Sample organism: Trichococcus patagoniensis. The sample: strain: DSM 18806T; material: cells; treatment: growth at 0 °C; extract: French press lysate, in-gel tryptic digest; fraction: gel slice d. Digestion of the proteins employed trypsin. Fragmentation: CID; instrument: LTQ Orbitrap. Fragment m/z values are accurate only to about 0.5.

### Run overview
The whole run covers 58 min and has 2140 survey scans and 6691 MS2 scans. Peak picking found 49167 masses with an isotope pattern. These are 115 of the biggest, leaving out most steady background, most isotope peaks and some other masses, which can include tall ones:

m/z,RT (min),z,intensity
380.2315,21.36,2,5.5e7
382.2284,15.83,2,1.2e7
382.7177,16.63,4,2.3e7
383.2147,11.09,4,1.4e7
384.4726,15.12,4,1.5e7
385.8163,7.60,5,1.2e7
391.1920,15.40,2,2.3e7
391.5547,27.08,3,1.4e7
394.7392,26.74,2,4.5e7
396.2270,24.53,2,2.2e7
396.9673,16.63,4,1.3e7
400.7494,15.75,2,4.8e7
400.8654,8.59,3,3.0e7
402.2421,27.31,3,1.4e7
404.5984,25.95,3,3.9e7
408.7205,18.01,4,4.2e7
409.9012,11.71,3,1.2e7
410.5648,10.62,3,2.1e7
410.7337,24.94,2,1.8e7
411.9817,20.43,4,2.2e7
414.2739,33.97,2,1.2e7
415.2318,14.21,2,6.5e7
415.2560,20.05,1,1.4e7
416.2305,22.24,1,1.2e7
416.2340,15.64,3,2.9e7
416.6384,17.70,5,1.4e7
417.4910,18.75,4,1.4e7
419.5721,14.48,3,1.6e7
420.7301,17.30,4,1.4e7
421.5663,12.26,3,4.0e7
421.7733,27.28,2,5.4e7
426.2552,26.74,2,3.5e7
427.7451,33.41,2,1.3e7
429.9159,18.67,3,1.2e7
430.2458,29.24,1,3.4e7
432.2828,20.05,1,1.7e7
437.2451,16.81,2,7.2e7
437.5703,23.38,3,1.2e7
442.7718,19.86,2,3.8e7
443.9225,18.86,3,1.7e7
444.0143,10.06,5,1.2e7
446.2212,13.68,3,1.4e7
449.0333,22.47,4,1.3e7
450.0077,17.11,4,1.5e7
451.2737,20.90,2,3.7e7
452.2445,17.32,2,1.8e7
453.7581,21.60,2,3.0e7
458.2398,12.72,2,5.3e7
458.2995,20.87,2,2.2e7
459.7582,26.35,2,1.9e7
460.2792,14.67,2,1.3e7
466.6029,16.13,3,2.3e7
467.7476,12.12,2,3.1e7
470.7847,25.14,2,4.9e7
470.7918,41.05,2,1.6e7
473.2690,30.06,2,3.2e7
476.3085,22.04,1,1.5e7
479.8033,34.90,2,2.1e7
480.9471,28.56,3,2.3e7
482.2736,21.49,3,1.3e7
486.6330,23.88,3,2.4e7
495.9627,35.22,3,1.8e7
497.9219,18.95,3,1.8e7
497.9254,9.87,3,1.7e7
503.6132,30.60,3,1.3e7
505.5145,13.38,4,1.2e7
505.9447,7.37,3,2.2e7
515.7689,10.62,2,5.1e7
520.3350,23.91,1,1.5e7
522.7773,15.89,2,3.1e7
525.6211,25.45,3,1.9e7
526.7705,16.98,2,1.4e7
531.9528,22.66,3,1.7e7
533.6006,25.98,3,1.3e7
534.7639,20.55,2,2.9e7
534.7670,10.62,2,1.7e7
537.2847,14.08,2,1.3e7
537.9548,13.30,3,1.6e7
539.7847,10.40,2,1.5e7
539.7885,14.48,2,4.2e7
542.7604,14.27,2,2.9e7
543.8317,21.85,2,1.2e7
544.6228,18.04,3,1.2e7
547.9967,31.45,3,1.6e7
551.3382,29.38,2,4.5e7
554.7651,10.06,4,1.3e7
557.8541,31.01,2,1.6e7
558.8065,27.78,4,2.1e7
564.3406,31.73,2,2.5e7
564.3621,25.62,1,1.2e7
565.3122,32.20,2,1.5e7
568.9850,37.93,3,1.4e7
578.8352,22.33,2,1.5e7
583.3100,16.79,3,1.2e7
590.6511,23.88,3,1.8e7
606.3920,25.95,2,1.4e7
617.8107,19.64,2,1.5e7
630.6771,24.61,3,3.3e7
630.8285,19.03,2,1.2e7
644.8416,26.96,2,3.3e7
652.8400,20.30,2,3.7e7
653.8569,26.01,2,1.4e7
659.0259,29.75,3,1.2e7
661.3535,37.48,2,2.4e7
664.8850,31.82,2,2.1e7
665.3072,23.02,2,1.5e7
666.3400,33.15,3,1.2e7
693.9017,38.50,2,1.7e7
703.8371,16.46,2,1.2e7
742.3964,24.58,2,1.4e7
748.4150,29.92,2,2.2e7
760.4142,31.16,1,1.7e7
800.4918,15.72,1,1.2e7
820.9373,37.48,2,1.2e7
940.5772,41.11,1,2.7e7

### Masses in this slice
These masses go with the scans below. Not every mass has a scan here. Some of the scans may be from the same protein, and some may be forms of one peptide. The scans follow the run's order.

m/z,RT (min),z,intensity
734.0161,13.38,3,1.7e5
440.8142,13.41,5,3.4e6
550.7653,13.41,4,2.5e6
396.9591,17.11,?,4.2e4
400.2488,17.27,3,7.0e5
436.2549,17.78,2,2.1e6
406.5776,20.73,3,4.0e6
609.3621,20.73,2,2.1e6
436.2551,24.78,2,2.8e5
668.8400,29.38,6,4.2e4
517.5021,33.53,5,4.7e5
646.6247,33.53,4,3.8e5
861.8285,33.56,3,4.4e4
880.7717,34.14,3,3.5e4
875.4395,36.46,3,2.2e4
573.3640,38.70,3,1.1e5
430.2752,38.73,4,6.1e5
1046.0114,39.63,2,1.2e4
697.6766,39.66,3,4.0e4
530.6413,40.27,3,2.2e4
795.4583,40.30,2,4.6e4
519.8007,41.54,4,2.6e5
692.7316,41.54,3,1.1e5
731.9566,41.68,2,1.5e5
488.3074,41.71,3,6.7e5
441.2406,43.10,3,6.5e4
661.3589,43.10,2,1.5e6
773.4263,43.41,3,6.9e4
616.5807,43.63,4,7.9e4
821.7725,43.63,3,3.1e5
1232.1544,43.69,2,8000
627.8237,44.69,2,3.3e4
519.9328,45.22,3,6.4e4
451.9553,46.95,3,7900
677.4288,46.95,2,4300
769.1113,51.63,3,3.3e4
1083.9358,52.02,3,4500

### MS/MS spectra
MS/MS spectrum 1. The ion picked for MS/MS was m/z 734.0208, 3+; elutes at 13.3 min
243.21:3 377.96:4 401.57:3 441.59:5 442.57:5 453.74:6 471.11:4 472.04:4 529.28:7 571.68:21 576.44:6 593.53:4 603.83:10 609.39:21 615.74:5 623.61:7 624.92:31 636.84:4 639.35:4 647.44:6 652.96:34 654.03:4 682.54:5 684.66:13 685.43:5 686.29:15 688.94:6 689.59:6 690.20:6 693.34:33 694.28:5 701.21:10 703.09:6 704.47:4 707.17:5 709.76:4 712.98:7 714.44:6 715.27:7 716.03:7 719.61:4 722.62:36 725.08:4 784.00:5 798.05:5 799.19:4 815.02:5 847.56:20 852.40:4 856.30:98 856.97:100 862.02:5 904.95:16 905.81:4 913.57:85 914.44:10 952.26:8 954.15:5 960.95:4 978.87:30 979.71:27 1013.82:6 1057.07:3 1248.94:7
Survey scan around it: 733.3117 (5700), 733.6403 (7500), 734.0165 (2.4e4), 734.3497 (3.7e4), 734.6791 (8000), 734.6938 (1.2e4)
Suggested sequence: GSVMNPNDHPHGGGEGKSPIGR
ID confidence: confident
Peak identities:
529.28	y5
714.44	y7
576.44	y12++
624.92	y13++
693.34	y14++
856.30	y17++
571.68	y17+++
913.57	y18++
609.39	y18+++
978.87	y19++
652.96	y19+++
686.29	y20+++
952.26	b9
639.35	y6-H2O
847.56	y17-H2O++
471.11	b5-H2O
684.66	y14-H2O++ or y14-NH3++

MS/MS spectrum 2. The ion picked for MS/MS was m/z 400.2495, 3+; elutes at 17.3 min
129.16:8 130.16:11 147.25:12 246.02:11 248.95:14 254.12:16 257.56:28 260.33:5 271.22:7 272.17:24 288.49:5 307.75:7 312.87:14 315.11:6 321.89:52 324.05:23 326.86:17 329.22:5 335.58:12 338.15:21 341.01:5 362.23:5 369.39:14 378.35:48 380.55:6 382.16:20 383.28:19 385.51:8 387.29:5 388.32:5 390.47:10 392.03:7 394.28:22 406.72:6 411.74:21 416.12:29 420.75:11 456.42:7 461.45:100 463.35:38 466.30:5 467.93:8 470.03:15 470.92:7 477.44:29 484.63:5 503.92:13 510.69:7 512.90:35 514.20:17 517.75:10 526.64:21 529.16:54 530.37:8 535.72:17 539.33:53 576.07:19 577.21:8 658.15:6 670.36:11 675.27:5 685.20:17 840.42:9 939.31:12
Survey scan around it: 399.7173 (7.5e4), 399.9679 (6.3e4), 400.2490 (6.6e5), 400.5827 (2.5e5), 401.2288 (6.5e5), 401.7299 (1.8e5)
Suggested sequence: RNKDGVIGIVK
ID confidence: confident
Peak identities:
246.02	y2
416.12	y4
529.16	y5
685.20	y7
514.20	b4
257.56	b4++
670.36	b6
335.58	b6++
840.42	b8
420.75	b8++
477.44	b9++
526.64	b10++
341.01	y3-H2O
512.90	y10-H2O++
382.16	b3-NH3
411.74	b8-H2O++
517.75	b10-H2O++
394.28	parent-H2O+++

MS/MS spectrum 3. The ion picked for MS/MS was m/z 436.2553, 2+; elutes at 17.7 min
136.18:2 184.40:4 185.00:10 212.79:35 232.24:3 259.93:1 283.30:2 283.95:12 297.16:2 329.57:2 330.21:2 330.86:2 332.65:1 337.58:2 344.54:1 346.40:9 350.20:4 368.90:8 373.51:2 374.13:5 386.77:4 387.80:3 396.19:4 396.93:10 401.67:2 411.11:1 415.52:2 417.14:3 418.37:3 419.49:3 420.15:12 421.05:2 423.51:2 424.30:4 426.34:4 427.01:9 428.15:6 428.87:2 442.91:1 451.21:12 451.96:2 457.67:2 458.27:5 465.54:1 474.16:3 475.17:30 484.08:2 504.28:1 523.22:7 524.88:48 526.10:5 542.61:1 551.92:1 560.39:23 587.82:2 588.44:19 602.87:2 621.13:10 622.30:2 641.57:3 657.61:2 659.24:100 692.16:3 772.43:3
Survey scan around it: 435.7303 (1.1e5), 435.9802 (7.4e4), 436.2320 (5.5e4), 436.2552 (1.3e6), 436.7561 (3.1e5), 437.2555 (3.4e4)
Suggested sequence: VLAIENGR
ID confidence: confident
Peak identities:
475.17	y4
588.44	y5
659.24	y6
772.43	y7
386.77	y7++
212.79	b2
283.95	b3
396.93	b4
185.00	a2
427.01	parent-H2O++

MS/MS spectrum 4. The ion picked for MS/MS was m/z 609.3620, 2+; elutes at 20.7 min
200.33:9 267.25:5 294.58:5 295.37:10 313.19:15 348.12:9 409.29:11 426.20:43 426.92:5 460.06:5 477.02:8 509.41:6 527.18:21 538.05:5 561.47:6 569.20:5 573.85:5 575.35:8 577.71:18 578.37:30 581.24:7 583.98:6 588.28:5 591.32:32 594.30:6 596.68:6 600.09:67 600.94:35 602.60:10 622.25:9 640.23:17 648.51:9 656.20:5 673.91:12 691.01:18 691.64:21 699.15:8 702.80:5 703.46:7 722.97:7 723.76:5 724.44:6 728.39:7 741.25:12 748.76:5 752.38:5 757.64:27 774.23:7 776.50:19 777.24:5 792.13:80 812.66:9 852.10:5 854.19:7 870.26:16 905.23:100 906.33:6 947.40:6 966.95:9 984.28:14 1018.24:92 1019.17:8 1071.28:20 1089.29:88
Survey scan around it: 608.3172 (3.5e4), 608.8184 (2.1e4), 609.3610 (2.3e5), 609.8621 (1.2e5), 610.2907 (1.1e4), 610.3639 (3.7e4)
Suggested sequence: KAIITLTENSK
ID confidence: confident
Peak identities:
348.12	y3
477.02	y4
578.37	y5
691.01	y6
792.13	y7
905.23	y8
1018.24	y9
1089.29	y10
313.19	b3
426.20	b4
527.18	b5
640.23	b6
741.25	b7
870.26	b8
984.28	b9
1071.28	b10
460.06	y4-NH3
774.23	y7-H2O
622.25	b6-H2O
600.09	parent-H2O++
906.33	y8 isotope
1019.17	y9 isotope

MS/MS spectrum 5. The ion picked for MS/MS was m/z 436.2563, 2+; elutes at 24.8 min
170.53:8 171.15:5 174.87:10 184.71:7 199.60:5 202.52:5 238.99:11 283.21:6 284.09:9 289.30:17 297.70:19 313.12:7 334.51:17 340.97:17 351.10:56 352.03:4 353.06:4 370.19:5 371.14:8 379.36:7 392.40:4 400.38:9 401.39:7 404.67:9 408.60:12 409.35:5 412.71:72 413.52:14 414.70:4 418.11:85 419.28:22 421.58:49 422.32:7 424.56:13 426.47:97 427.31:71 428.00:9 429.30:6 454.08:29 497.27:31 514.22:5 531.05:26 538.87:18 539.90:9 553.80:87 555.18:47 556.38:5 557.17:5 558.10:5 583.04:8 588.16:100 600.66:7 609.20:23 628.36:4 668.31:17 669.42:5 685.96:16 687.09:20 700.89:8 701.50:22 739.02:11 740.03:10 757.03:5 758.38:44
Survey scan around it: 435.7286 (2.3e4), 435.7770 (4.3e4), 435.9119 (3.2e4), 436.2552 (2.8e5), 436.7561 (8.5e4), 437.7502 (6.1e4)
Suggested sequence: LGLGLENR
ID confidence: confident
Peak identities:
174.87	y1
289.30	y2
418.11	y3
531.05	y4
588.16	y5
701.50	y6
351.10	y6++
758.38	y7
171.15	b2
284.09	b3
340.97	b4
454.08	b5
514.22	y4-NH3
313.12	a4
419.28	y3 isotope

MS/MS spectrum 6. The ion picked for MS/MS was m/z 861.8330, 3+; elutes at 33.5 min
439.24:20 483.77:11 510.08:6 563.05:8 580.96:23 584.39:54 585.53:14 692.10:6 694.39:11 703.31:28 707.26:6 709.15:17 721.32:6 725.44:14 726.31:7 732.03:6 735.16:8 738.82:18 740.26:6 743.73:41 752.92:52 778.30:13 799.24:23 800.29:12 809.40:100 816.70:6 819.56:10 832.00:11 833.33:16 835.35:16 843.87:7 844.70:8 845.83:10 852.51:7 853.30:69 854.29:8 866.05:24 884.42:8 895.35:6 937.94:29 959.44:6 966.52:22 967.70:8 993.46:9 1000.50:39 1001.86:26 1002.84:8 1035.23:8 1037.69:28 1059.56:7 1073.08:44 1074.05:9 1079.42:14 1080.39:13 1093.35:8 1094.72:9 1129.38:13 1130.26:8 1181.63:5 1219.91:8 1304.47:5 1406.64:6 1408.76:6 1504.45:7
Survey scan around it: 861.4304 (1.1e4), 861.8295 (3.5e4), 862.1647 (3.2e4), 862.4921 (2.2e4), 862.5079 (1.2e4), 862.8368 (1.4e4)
Suggested sequence: STHIAAKPGQIAETVLLPGDPLRAK
ID confidence: confident
Peak identities:
584.39	y5
853.30	y8
966.52	y9
483.77	y9++
1079.42	y10
1408.76	y13
740.26	y14++
937.94	y18++
1001.86	y19++
1037.69	y20++
1073.08	y21++
1129.38	y22++
799.24	y23+++
439.24	b4
510.08	b5
580.96	b6
709.15	b7
1304.47	b13
703.31	b14++
1504.45	b15
752.92	b15++
809.40	b16++
866.05	b17++
1000.50	b20++
563.05	b6-H2O
694.39	b14-H2O++
743.73	b15-H2O++
778.30	a8
835.35	y8-H2O or a9
585.53	y5 isotope
854.29	y8 isotope
967.70	y9 isotope
1080.39	y10 isotope

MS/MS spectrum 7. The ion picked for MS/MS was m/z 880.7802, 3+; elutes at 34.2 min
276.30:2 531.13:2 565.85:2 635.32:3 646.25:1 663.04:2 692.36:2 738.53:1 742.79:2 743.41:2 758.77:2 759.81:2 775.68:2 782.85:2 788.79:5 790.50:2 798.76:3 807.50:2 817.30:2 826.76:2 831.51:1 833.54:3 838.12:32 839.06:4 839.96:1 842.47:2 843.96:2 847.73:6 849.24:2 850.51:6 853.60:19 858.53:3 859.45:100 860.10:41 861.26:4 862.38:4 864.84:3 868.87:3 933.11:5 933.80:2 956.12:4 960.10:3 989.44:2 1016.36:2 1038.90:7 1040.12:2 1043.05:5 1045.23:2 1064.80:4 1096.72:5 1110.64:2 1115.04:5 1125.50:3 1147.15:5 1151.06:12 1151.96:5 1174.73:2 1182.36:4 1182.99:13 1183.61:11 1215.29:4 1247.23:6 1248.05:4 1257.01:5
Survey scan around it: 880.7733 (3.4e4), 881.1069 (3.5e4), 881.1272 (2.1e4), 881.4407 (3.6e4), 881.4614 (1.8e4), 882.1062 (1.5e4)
Suggested sequence: M[+15.9949]EATDVIKRPIITEASMLAM[+31.9898]DEK
ID confidence: tentative
Also possible: M[+15.9949]EATDVIKRPIITEASM[+31.9898]LAMDEK (doubtful)
Positional isomers that this scan does not fully resolve.
Peak identities (best match):
868.87	y15++
933.11	y16++
1096.72	y19++
1147.15	y20++
1247.23	y22++
692.36	b12++
1125.50	b20++
860.10	y15-H2O++
1182.99	b21++ or y21++

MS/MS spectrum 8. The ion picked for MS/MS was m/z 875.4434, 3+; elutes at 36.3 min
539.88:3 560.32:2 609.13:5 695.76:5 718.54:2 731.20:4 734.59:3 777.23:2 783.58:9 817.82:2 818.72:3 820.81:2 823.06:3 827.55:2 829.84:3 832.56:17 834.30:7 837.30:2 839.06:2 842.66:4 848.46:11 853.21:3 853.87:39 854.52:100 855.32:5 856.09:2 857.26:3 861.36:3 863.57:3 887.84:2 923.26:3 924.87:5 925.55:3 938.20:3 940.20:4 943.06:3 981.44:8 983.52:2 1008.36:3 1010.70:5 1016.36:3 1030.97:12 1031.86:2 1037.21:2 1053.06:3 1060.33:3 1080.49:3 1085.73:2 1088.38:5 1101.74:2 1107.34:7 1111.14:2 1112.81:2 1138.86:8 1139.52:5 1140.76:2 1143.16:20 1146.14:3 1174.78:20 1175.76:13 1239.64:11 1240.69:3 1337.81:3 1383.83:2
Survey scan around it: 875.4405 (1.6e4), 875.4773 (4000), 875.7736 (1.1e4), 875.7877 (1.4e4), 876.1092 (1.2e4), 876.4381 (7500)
Suggested sequence: M[+15.9949]EATDVIKRPIITEASMLAM[+15.9949]DEK
ID confidence: leaning
Also possible: M[+15.9949]EATDVIKRPIITEASM[+15.9949]LAMDEK (doubtful)
Positional isomers that this scan does not fully resolve.
Peak identities (best match):
609.13	y5
853.21	y7
940.20	y8
924.87	y16++
981.44	y17++
1030.97	y18++
1060.33	b9
1174.78	y21++ or b21++

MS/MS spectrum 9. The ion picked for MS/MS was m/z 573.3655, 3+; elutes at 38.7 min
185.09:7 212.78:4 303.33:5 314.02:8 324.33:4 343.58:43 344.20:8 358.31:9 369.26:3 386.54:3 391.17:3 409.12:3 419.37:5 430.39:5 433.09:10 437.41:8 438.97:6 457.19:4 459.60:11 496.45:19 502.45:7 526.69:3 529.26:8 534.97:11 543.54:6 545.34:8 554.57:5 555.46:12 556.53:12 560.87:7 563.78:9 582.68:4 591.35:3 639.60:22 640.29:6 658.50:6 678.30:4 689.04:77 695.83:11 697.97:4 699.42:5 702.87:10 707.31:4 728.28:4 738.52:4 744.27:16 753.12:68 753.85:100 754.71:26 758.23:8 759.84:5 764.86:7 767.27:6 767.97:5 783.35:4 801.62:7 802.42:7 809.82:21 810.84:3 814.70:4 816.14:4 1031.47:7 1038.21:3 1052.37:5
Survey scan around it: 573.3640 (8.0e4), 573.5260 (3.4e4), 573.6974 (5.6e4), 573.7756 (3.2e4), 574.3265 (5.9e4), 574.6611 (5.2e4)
Suggested sequence: VLEVLDLVGLKHKVR
ID confidence: confident
Peak identities:
419.37	y7++
639.60	y11++
689.04	y12++
753.85	y13++
809.82	y14++
185.09	a2

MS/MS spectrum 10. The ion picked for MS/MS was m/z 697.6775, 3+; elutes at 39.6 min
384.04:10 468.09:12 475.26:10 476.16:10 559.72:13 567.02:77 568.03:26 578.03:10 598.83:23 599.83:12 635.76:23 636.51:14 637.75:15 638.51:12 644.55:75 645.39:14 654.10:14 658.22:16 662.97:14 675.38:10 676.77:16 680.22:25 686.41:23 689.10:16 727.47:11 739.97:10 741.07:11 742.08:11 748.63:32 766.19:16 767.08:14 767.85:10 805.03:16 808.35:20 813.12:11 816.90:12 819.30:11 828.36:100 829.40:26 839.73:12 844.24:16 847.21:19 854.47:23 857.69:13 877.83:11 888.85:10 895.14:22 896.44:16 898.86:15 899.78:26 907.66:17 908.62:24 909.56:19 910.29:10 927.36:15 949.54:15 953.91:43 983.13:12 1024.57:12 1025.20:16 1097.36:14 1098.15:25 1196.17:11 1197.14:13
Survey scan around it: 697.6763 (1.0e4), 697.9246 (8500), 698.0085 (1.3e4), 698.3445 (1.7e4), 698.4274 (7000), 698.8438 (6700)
Suggested sequence: YIAETYLENVEQYNSVR
ID confidence: confident
Peak identities:
475.26	y4
766.19	y6
854.47	b7
598.83	b10++
727.47	b12++
748.63	y12-H2O++

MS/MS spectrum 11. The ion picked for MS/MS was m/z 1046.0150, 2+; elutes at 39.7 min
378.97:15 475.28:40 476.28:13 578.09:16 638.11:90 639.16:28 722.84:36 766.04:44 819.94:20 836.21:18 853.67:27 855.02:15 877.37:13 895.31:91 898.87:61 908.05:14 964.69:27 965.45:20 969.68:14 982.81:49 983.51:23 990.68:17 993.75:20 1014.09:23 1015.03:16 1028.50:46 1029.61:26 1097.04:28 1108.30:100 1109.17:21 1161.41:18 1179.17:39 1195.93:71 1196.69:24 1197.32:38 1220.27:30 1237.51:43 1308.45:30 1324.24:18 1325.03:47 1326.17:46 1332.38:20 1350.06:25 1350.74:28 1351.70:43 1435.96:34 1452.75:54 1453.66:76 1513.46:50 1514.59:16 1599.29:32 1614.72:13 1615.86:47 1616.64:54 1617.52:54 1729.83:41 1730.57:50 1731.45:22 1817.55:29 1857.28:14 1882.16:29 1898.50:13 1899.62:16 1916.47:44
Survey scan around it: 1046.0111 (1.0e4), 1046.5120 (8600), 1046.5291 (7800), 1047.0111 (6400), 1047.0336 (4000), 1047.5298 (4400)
Suggested sequence: YIAETYLENVEQYNSVR
ID confidence: confident
Peak identities:
475.28	y4
638.11	y5
766.04	y6
895.31	y7
1108.30	y9
1237.51	y10
1513.46	y12
1614.72	y13
908.05	y15++
964.69	y16++
578.09	b5
983.51	b8
1453.66	b12
1616.64	b13
1730.57	b14
1817.55	b15
1916.47	b16
1220.27	y10-NH3
1332.38	y11-H2O
836.21	b7-H2O
1898.50	b16-H2O
476.28	y4 isotope
639.16	y5 isotope
1109.17	y9 isotope
1514.59	y12 isotope
1617.52	b13 isotope
1731.45	b14 isotope

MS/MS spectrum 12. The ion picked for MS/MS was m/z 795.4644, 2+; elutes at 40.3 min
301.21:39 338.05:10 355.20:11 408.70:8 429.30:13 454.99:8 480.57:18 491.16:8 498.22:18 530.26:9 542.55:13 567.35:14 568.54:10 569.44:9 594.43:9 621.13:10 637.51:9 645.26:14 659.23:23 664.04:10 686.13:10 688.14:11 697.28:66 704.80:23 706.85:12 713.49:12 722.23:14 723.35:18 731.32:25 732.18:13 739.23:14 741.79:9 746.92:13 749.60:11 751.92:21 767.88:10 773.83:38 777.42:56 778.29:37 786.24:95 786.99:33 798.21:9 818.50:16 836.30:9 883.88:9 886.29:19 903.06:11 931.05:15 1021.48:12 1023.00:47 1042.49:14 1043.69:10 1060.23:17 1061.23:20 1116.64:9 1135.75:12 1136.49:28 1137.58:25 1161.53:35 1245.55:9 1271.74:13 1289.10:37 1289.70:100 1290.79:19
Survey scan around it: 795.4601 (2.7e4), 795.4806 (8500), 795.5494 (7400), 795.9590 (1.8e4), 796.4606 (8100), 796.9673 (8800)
Suggested sequence: PVGTVIHNIETKPGK
ID confidence: confident
Peak identities:
301.21	y3
429.30	y4
530.26	y5
659.23	y6
886.29	y8
1136.49	y10
697.28	y13++
746.92	y14++
355.20	b4
567.35	b6
818.50	b8
1161.53	b11
1289.70	b12
1042.49	b10-H2O
1271.74	b12-H2O
786.24	parent-H2O++
1137.58	y10 isotope
1290.79	b12 isotope

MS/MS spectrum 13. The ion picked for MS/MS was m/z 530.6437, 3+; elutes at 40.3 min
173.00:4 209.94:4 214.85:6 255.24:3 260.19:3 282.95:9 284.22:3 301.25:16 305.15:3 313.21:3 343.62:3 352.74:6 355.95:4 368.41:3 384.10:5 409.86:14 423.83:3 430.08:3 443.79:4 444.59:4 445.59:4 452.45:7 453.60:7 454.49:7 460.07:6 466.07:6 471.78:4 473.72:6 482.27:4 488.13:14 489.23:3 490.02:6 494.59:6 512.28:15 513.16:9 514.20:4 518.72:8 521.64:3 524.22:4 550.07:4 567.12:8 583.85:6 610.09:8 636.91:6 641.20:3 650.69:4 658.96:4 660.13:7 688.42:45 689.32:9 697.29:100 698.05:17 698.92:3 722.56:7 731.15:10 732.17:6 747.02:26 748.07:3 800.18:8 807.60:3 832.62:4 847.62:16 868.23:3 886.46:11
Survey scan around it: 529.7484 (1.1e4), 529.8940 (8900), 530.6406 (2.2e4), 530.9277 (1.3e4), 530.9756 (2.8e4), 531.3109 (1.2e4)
Same neutral mass as scan 12, at another charge and at about the same time. Shared peaks include that scan's y3, y8, y13++ and y14++.
Suggested sequence: PVGTVIHNIETKPGK
ID confidence: confident
Peak identities:
301.25	y3
886.46	y8
443.79	y8++
697.29	y13++
747.02	y14++
352.74	b7++
409.86	b8++
688.42	y13-H2O++
512.28	y9++ or y5-H2O

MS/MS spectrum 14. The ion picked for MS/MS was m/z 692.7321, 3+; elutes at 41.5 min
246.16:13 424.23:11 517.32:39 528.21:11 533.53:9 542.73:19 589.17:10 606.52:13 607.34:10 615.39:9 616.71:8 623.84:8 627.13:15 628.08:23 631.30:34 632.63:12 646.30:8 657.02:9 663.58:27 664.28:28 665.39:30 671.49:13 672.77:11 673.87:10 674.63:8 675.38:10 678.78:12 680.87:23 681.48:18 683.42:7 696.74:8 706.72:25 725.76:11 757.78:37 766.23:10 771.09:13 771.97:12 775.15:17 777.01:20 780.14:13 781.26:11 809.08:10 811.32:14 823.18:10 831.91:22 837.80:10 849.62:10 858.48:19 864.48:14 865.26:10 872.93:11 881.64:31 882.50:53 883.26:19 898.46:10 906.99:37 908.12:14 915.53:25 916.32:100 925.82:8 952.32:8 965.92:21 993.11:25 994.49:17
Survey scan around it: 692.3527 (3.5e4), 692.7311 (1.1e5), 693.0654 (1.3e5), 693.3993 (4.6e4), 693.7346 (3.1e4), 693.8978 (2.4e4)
Suggested sequence: ANKTLVKQSIESLFGVDVK
ID confidence: confident
Peak identities:
664.28	y6
881.64	y16++
631.30	y17+++
528.21	b5
627.13	b6
706.72	b13++
780.14	b14++
809.08	b15++
858.48	b16++
916.32	b17++
646.30	y6-H2O
952.32	b9-H2O
906.99	b17-H2O++
517.32	y5 or y14+++

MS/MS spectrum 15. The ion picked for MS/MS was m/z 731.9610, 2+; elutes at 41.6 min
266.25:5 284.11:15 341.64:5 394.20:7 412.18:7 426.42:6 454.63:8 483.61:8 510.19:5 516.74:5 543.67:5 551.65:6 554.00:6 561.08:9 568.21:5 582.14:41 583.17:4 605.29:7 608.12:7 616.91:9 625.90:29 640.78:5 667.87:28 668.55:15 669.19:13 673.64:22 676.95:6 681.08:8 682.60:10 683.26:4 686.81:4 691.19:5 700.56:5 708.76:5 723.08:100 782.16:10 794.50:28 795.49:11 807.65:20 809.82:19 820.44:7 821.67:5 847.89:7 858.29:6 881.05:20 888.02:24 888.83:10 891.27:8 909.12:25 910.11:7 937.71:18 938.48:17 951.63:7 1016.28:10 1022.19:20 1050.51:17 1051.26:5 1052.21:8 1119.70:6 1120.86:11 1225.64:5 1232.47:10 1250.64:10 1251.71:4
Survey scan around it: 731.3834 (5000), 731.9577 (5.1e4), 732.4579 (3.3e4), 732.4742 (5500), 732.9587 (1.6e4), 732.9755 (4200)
Relative to scan 9, this peptide measures about 255.17 Da lighter. Shifted by that mass, divided by the ion's charge: that scan's y12++ to 561.08 (y10++ here), y13++ to 625.90 (y11++ here), y14++ to 682.60 (y12++ here).
Suggested sequence: VLEVLDLVGLKHK
ID confidence: confident
Peak identities:
284.11	y2
412.18	y3
582.14	y5
794.50	y7
909.12	y8
561.08	y10++
1250.64	y11
625.90	y11++
682.60	y12++
554.00	b5
669.19	b6
782.16	b7
394.20	y3-H2O
891.27	y8-H2O
1232.47	y11-H2O
616.91	y11-H2O++
723.08	parent-H2O++
583.17	y5 isotope
795.49	y7 isotope
910.11	y8 isotope
1251.71	y11 isotope

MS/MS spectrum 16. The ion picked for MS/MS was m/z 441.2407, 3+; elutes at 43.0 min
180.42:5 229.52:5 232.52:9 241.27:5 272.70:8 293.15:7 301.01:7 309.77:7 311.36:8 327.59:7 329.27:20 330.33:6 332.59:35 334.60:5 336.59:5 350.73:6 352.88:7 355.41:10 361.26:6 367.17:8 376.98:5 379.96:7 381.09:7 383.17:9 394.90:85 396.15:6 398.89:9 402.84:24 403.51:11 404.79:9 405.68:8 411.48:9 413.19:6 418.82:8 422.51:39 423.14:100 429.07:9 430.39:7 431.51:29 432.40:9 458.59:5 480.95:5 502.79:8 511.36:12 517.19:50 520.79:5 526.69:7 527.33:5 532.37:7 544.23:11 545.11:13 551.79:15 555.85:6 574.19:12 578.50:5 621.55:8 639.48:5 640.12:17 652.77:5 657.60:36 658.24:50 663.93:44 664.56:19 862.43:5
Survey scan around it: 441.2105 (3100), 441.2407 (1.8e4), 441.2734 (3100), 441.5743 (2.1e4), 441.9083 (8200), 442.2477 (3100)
Suggested sequence: QSIESLFGVDVK
ID confidence: confident
Peak identities:
361.26	y3
517.19	y5
332.59	y6++
329.27	b3
545.11	b5
658.24	b6
403.51	b7++
862.43	b8
431.51	b8++
422.51	b8-H2O++
301.01	a3

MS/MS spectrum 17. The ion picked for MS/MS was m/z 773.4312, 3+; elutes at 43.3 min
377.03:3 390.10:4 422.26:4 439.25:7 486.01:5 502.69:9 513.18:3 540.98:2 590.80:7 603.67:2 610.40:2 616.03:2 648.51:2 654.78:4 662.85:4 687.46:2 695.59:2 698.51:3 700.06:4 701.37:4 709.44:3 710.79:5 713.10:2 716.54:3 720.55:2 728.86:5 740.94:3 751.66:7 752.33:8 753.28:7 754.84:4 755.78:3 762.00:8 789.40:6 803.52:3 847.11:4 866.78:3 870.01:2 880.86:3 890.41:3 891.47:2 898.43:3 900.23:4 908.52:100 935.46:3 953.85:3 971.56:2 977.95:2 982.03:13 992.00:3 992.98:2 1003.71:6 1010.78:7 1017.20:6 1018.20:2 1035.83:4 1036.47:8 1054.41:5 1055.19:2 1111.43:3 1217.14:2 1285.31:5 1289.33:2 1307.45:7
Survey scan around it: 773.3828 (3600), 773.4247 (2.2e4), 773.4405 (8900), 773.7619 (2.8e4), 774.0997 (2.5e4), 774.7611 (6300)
Suggested sequence: IGNAM[+15.9949]PLANIPVGTVIHNIETK
ID confidence: confident
Peak identities:
803.52	y15++
908.52	y17++
982.03	y18++
898.43	b9
971.56	b19++
1036.47	b20++ or y9-H2O

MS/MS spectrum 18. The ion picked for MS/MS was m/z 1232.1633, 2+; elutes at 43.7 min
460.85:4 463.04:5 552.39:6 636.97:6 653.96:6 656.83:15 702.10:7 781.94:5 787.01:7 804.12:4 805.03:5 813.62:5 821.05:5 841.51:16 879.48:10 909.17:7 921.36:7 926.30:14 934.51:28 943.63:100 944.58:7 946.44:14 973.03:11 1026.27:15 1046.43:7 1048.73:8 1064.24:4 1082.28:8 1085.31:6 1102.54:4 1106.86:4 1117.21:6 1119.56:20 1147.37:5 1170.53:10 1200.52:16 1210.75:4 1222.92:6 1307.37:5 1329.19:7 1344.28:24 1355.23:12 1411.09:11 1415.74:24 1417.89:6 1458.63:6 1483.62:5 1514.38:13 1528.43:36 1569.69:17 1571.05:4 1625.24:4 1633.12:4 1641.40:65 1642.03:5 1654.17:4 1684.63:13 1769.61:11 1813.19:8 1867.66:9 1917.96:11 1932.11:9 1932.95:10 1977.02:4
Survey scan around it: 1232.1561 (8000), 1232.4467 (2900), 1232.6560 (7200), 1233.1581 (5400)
Suggested sequence: AVEYDPNRTANIALIQYVDGIK
ID confidence: confident
Peak identities:
1119.56	y10
943.63	y17++
1082.28	y19++
463.04	b4
1046.43	b9
1117.21	b10
1344.28	b12
1528.43	b14
1641.40	b15
1769.61	b16
804.12	y7-H2O
805.03	y7-NH3
1867.66	y17-H2O
934.51	y17-H2O++
656.83	b6-H2O
1222.92	parent-H2O++

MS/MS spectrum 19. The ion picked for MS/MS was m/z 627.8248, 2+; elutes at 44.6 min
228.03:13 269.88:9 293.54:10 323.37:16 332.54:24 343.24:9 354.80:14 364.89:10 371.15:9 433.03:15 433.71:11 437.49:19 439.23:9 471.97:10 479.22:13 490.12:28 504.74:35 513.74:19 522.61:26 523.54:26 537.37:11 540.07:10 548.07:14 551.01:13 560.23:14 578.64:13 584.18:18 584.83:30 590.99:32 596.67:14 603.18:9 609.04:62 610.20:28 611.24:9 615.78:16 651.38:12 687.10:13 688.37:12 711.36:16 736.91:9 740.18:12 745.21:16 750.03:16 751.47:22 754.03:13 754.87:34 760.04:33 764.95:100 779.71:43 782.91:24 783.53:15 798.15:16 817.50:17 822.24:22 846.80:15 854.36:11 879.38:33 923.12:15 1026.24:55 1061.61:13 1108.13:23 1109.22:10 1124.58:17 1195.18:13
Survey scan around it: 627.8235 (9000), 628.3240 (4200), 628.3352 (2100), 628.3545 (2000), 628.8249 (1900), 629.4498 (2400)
Suggested sequence: DIFEFIGTANK
ID confidence: confident
Peak identities:
433.03	y4
490.12	y5
603.18	y6
750.03	y7
879.38	y8
1026.24	y9
513.74	y9++
764.95	b6
822.24	b7
923.12	b8
1108.13	b10
504.74	b4 or y9-H2O++
1109.22	b10 isotope

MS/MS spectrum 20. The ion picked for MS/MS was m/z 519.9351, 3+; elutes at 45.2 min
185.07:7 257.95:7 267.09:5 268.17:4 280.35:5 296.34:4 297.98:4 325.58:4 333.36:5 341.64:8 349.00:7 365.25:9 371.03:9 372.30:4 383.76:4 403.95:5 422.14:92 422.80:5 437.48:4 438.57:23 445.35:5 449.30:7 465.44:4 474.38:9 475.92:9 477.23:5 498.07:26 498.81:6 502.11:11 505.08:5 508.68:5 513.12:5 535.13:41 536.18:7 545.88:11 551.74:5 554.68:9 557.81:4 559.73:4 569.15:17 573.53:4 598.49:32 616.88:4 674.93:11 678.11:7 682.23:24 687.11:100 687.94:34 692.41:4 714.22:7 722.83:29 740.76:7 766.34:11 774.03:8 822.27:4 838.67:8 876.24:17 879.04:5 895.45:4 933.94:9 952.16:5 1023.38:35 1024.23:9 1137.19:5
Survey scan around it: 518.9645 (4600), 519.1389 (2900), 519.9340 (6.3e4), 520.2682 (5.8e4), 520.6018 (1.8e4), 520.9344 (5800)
Suggested sequence: LAWKDFDFLGAM[+15.9949]K
ID confidence: confident
Peak identities:
365.25	y3
422.14	y4
535.13	y5
682.23	y6
341.64	y6++
687.11	y11++
722.83	y12++
185.07	b2
371.03	b3
876.24	b7
438.57	b7++
1023.38	b8
569.15	b9++
536.18	y5 isotope
1024.23	b8 isotope

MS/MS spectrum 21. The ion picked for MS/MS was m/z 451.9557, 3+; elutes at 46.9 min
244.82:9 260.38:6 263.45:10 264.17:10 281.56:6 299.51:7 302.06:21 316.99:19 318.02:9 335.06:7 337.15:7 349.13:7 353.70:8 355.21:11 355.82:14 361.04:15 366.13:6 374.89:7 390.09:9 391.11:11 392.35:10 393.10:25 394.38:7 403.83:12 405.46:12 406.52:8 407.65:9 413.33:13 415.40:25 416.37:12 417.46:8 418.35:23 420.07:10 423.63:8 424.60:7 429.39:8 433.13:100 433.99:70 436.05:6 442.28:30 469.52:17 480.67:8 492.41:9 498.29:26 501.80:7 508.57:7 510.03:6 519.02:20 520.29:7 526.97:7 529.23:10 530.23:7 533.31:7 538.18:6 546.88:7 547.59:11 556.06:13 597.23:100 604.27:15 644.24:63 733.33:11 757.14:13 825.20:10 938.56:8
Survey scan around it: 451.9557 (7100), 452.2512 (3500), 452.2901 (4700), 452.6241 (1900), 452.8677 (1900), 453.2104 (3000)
Suggested sequence: RVLEVLDLVGLK
ID confidence: confident
Peak identities:
316.99	y3
529.23	y5
644.24	y6
498.29	b4
597.23	b5
355.82	b6++
825.20	b7
413.33	b7++
938.56	b8
469.52	b8++
547.59	b10++
604.27	b11++

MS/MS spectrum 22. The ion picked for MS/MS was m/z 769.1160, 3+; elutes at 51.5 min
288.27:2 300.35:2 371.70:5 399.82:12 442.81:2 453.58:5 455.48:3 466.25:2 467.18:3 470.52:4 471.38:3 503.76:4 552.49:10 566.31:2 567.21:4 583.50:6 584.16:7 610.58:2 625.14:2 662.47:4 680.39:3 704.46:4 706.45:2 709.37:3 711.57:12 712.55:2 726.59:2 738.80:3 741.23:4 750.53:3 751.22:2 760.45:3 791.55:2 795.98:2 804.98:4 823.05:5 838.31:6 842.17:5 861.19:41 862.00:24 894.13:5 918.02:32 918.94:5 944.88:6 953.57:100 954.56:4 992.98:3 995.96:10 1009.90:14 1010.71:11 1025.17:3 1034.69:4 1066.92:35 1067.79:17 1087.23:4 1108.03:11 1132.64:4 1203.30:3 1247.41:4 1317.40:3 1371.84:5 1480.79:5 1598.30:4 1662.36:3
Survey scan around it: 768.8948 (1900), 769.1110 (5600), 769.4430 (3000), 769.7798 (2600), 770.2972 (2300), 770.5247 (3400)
Suggested sequence: TANIALIQYVDGIKTYIIAPK
ID confidence: confident
Peak identities:
704.46	y6
467.18	y8++
552.49	y10++
1480.79	y13
804.98	y14++
861.19	y15++
918.02	y16++
953.57	y17++
1009.90	y18++
1066.92	y19++
711.57	y19+++
399.82	b4
584.16	b6
995.96	b18++
566.31	b6-H2O
567.21	b6-NH3

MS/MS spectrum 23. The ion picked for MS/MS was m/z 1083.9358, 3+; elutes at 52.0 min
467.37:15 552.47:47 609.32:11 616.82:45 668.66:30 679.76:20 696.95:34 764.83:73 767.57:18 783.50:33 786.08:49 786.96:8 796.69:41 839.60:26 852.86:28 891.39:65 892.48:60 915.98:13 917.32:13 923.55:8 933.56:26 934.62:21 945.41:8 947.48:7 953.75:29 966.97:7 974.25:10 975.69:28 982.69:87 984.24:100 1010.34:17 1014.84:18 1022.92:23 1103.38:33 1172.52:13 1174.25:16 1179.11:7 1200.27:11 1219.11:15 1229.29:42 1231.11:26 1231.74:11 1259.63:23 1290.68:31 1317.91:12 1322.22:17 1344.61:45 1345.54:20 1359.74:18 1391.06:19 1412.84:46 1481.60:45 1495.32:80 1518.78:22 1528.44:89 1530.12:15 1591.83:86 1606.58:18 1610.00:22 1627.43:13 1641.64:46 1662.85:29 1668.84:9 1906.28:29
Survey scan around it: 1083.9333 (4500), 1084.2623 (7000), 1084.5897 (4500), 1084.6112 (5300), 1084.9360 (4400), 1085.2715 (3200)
Relative to scan 18, this peptide measures about 786.47 Da heavier. The peaks in common include that scan's b12, b14 and b15.
Suggested sequence: AVEYDPNRTANIALIQYVDGIKTYIIAPK
ID confidence: fairly confident
Peak identities:
933.56	y8
467.37	y8++
1103.38	y10
552.47	y10++
953.75	y17++
1010.34	y18++
1231.11	y22++
891.39	y24+++
984.24	y26+++
945.41	b8
1344.61	b12
1528.44	b14
764.83	b14++
1641.64	b15
966.97	b17++
1345.54	b12 isotope

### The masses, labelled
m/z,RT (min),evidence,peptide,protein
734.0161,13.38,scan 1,GSVMNPNDHPHGGGEGKSPIGR,rplB
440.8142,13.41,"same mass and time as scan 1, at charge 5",GSVMNPNDHPHGGGEGKSPIGR,rplB
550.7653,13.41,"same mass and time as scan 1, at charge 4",GSVMNPNDHPHGGGEGKSPIGR,rplB
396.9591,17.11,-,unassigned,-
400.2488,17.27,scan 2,RNKDGVIGIVK,rplB
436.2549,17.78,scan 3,VLAIENGR,ftsE
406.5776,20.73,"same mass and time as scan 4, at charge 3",KAIITLTENSK,rplW
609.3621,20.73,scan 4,KAIITLTENSK,rplW
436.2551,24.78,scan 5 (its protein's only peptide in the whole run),LGLGLENR,Putative ABC transport system ATP-binding protein (A0A2T5IL53) (rests on one peptide)
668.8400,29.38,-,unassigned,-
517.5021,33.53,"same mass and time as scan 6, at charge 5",STHIAAKPGQIAETVLLPGDPLRAK,deoD
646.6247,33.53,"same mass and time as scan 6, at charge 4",STHIAAKPGQIAETVLLPGDPLRAK,deoD
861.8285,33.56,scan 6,STHIAAKPGQIAETVLLPGDPLRAK,deoD
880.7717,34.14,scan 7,M[+15.9949]EATDVIKRPIITEASMLAM[+31.9898]DEK (site uncertain),rplW
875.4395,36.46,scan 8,M[+15.9949]EATDVIKRPIITEASMLAM[+15.9949]DEK (site uncertain),rplW
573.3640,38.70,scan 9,VLEVLDLVGLKHKVR,ftsE
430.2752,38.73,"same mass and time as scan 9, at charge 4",VLEVLDLVGLKHKVR,ftsE
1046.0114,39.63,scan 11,YIAETYLENVEQYNSVR,deoD
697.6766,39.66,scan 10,YIAETYLENVEQYNSVR,deoD
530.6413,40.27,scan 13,PVGTVIHNIETKPGK,rplB
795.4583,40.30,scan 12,PVGTVIHNIETKPGK,rplB
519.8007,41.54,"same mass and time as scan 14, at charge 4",ANKTLVKQSIESLFGVDVK,rplW
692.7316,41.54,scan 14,ANKTLVKQSIESLFGVDVK,rplW
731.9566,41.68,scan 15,VLEVLDLVGLKHK,ftsE
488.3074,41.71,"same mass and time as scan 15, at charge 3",VLEVLDLVGLKHK,ftsE
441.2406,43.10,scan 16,QSIESLFGVDVK,rplW
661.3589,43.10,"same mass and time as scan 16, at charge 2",QSIESLFGVDVK,rplW
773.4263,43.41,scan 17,IGNAM[+15.9949]PLANIPVGTVIHNIETK,rplB
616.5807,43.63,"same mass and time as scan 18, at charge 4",AVEYDPNRTANIALIQYVDGIK,rplB
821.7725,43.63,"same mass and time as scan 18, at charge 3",AVEYDPNRTANIALIQYVDGIK,rplB
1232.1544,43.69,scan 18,AVEYDPNRTANIALIQYVDGIK,rplB
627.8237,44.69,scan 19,DIFEFIGTANK,Metallophosphoesterase (A0A2T5ILI5)
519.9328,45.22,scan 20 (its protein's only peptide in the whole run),LAWKDFDFLGAM[+15.9949]K,Fructokinase (A0A2T5ID84) (rests on one peptide)
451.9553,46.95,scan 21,RVLEVLDLVGLK,ftsE
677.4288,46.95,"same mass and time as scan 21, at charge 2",RVLEVLDLVGLK,ftsE
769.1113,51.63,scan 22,TANIALIQYVDGIKTYIIAPK,rplB
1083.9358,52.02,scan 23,AVEYDPNRTANIALIQYVDGIKTYIIAPK,rplB

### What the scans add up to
- Scans 1, 2, 12, 13, 17, 18, 22 and 23: 7 peptides of Large ribosomal subunit protein uL2 (rplB, A0A2T5IPC1). These scans cover residues 69-108, 126-150 and 222-243 of its 276 residues.
- Scans 3, 9, 15 and 21: 4 peptides of Cell division ATP-binding protein FtsE (ftsE, A0A2T5IMJ0). These scans cover residues 117-132 and 207-214 of its 228 residues.
- Scans 4, 7, 8, 14 and 16: 4 peptides of Large ribosomal subunit protein uL23 (rplW, A0A2T5IPA0). These scans cover residues 1-23, 33-51 and 77-87 of its 94 residues.
- Scans 6, 10 and 11: 2 peptides of Purine nucleoside phosphorylase DeoD-type (deoD, A0A2T5IKW3). These scans cover residues 2-43 of its 233 residues.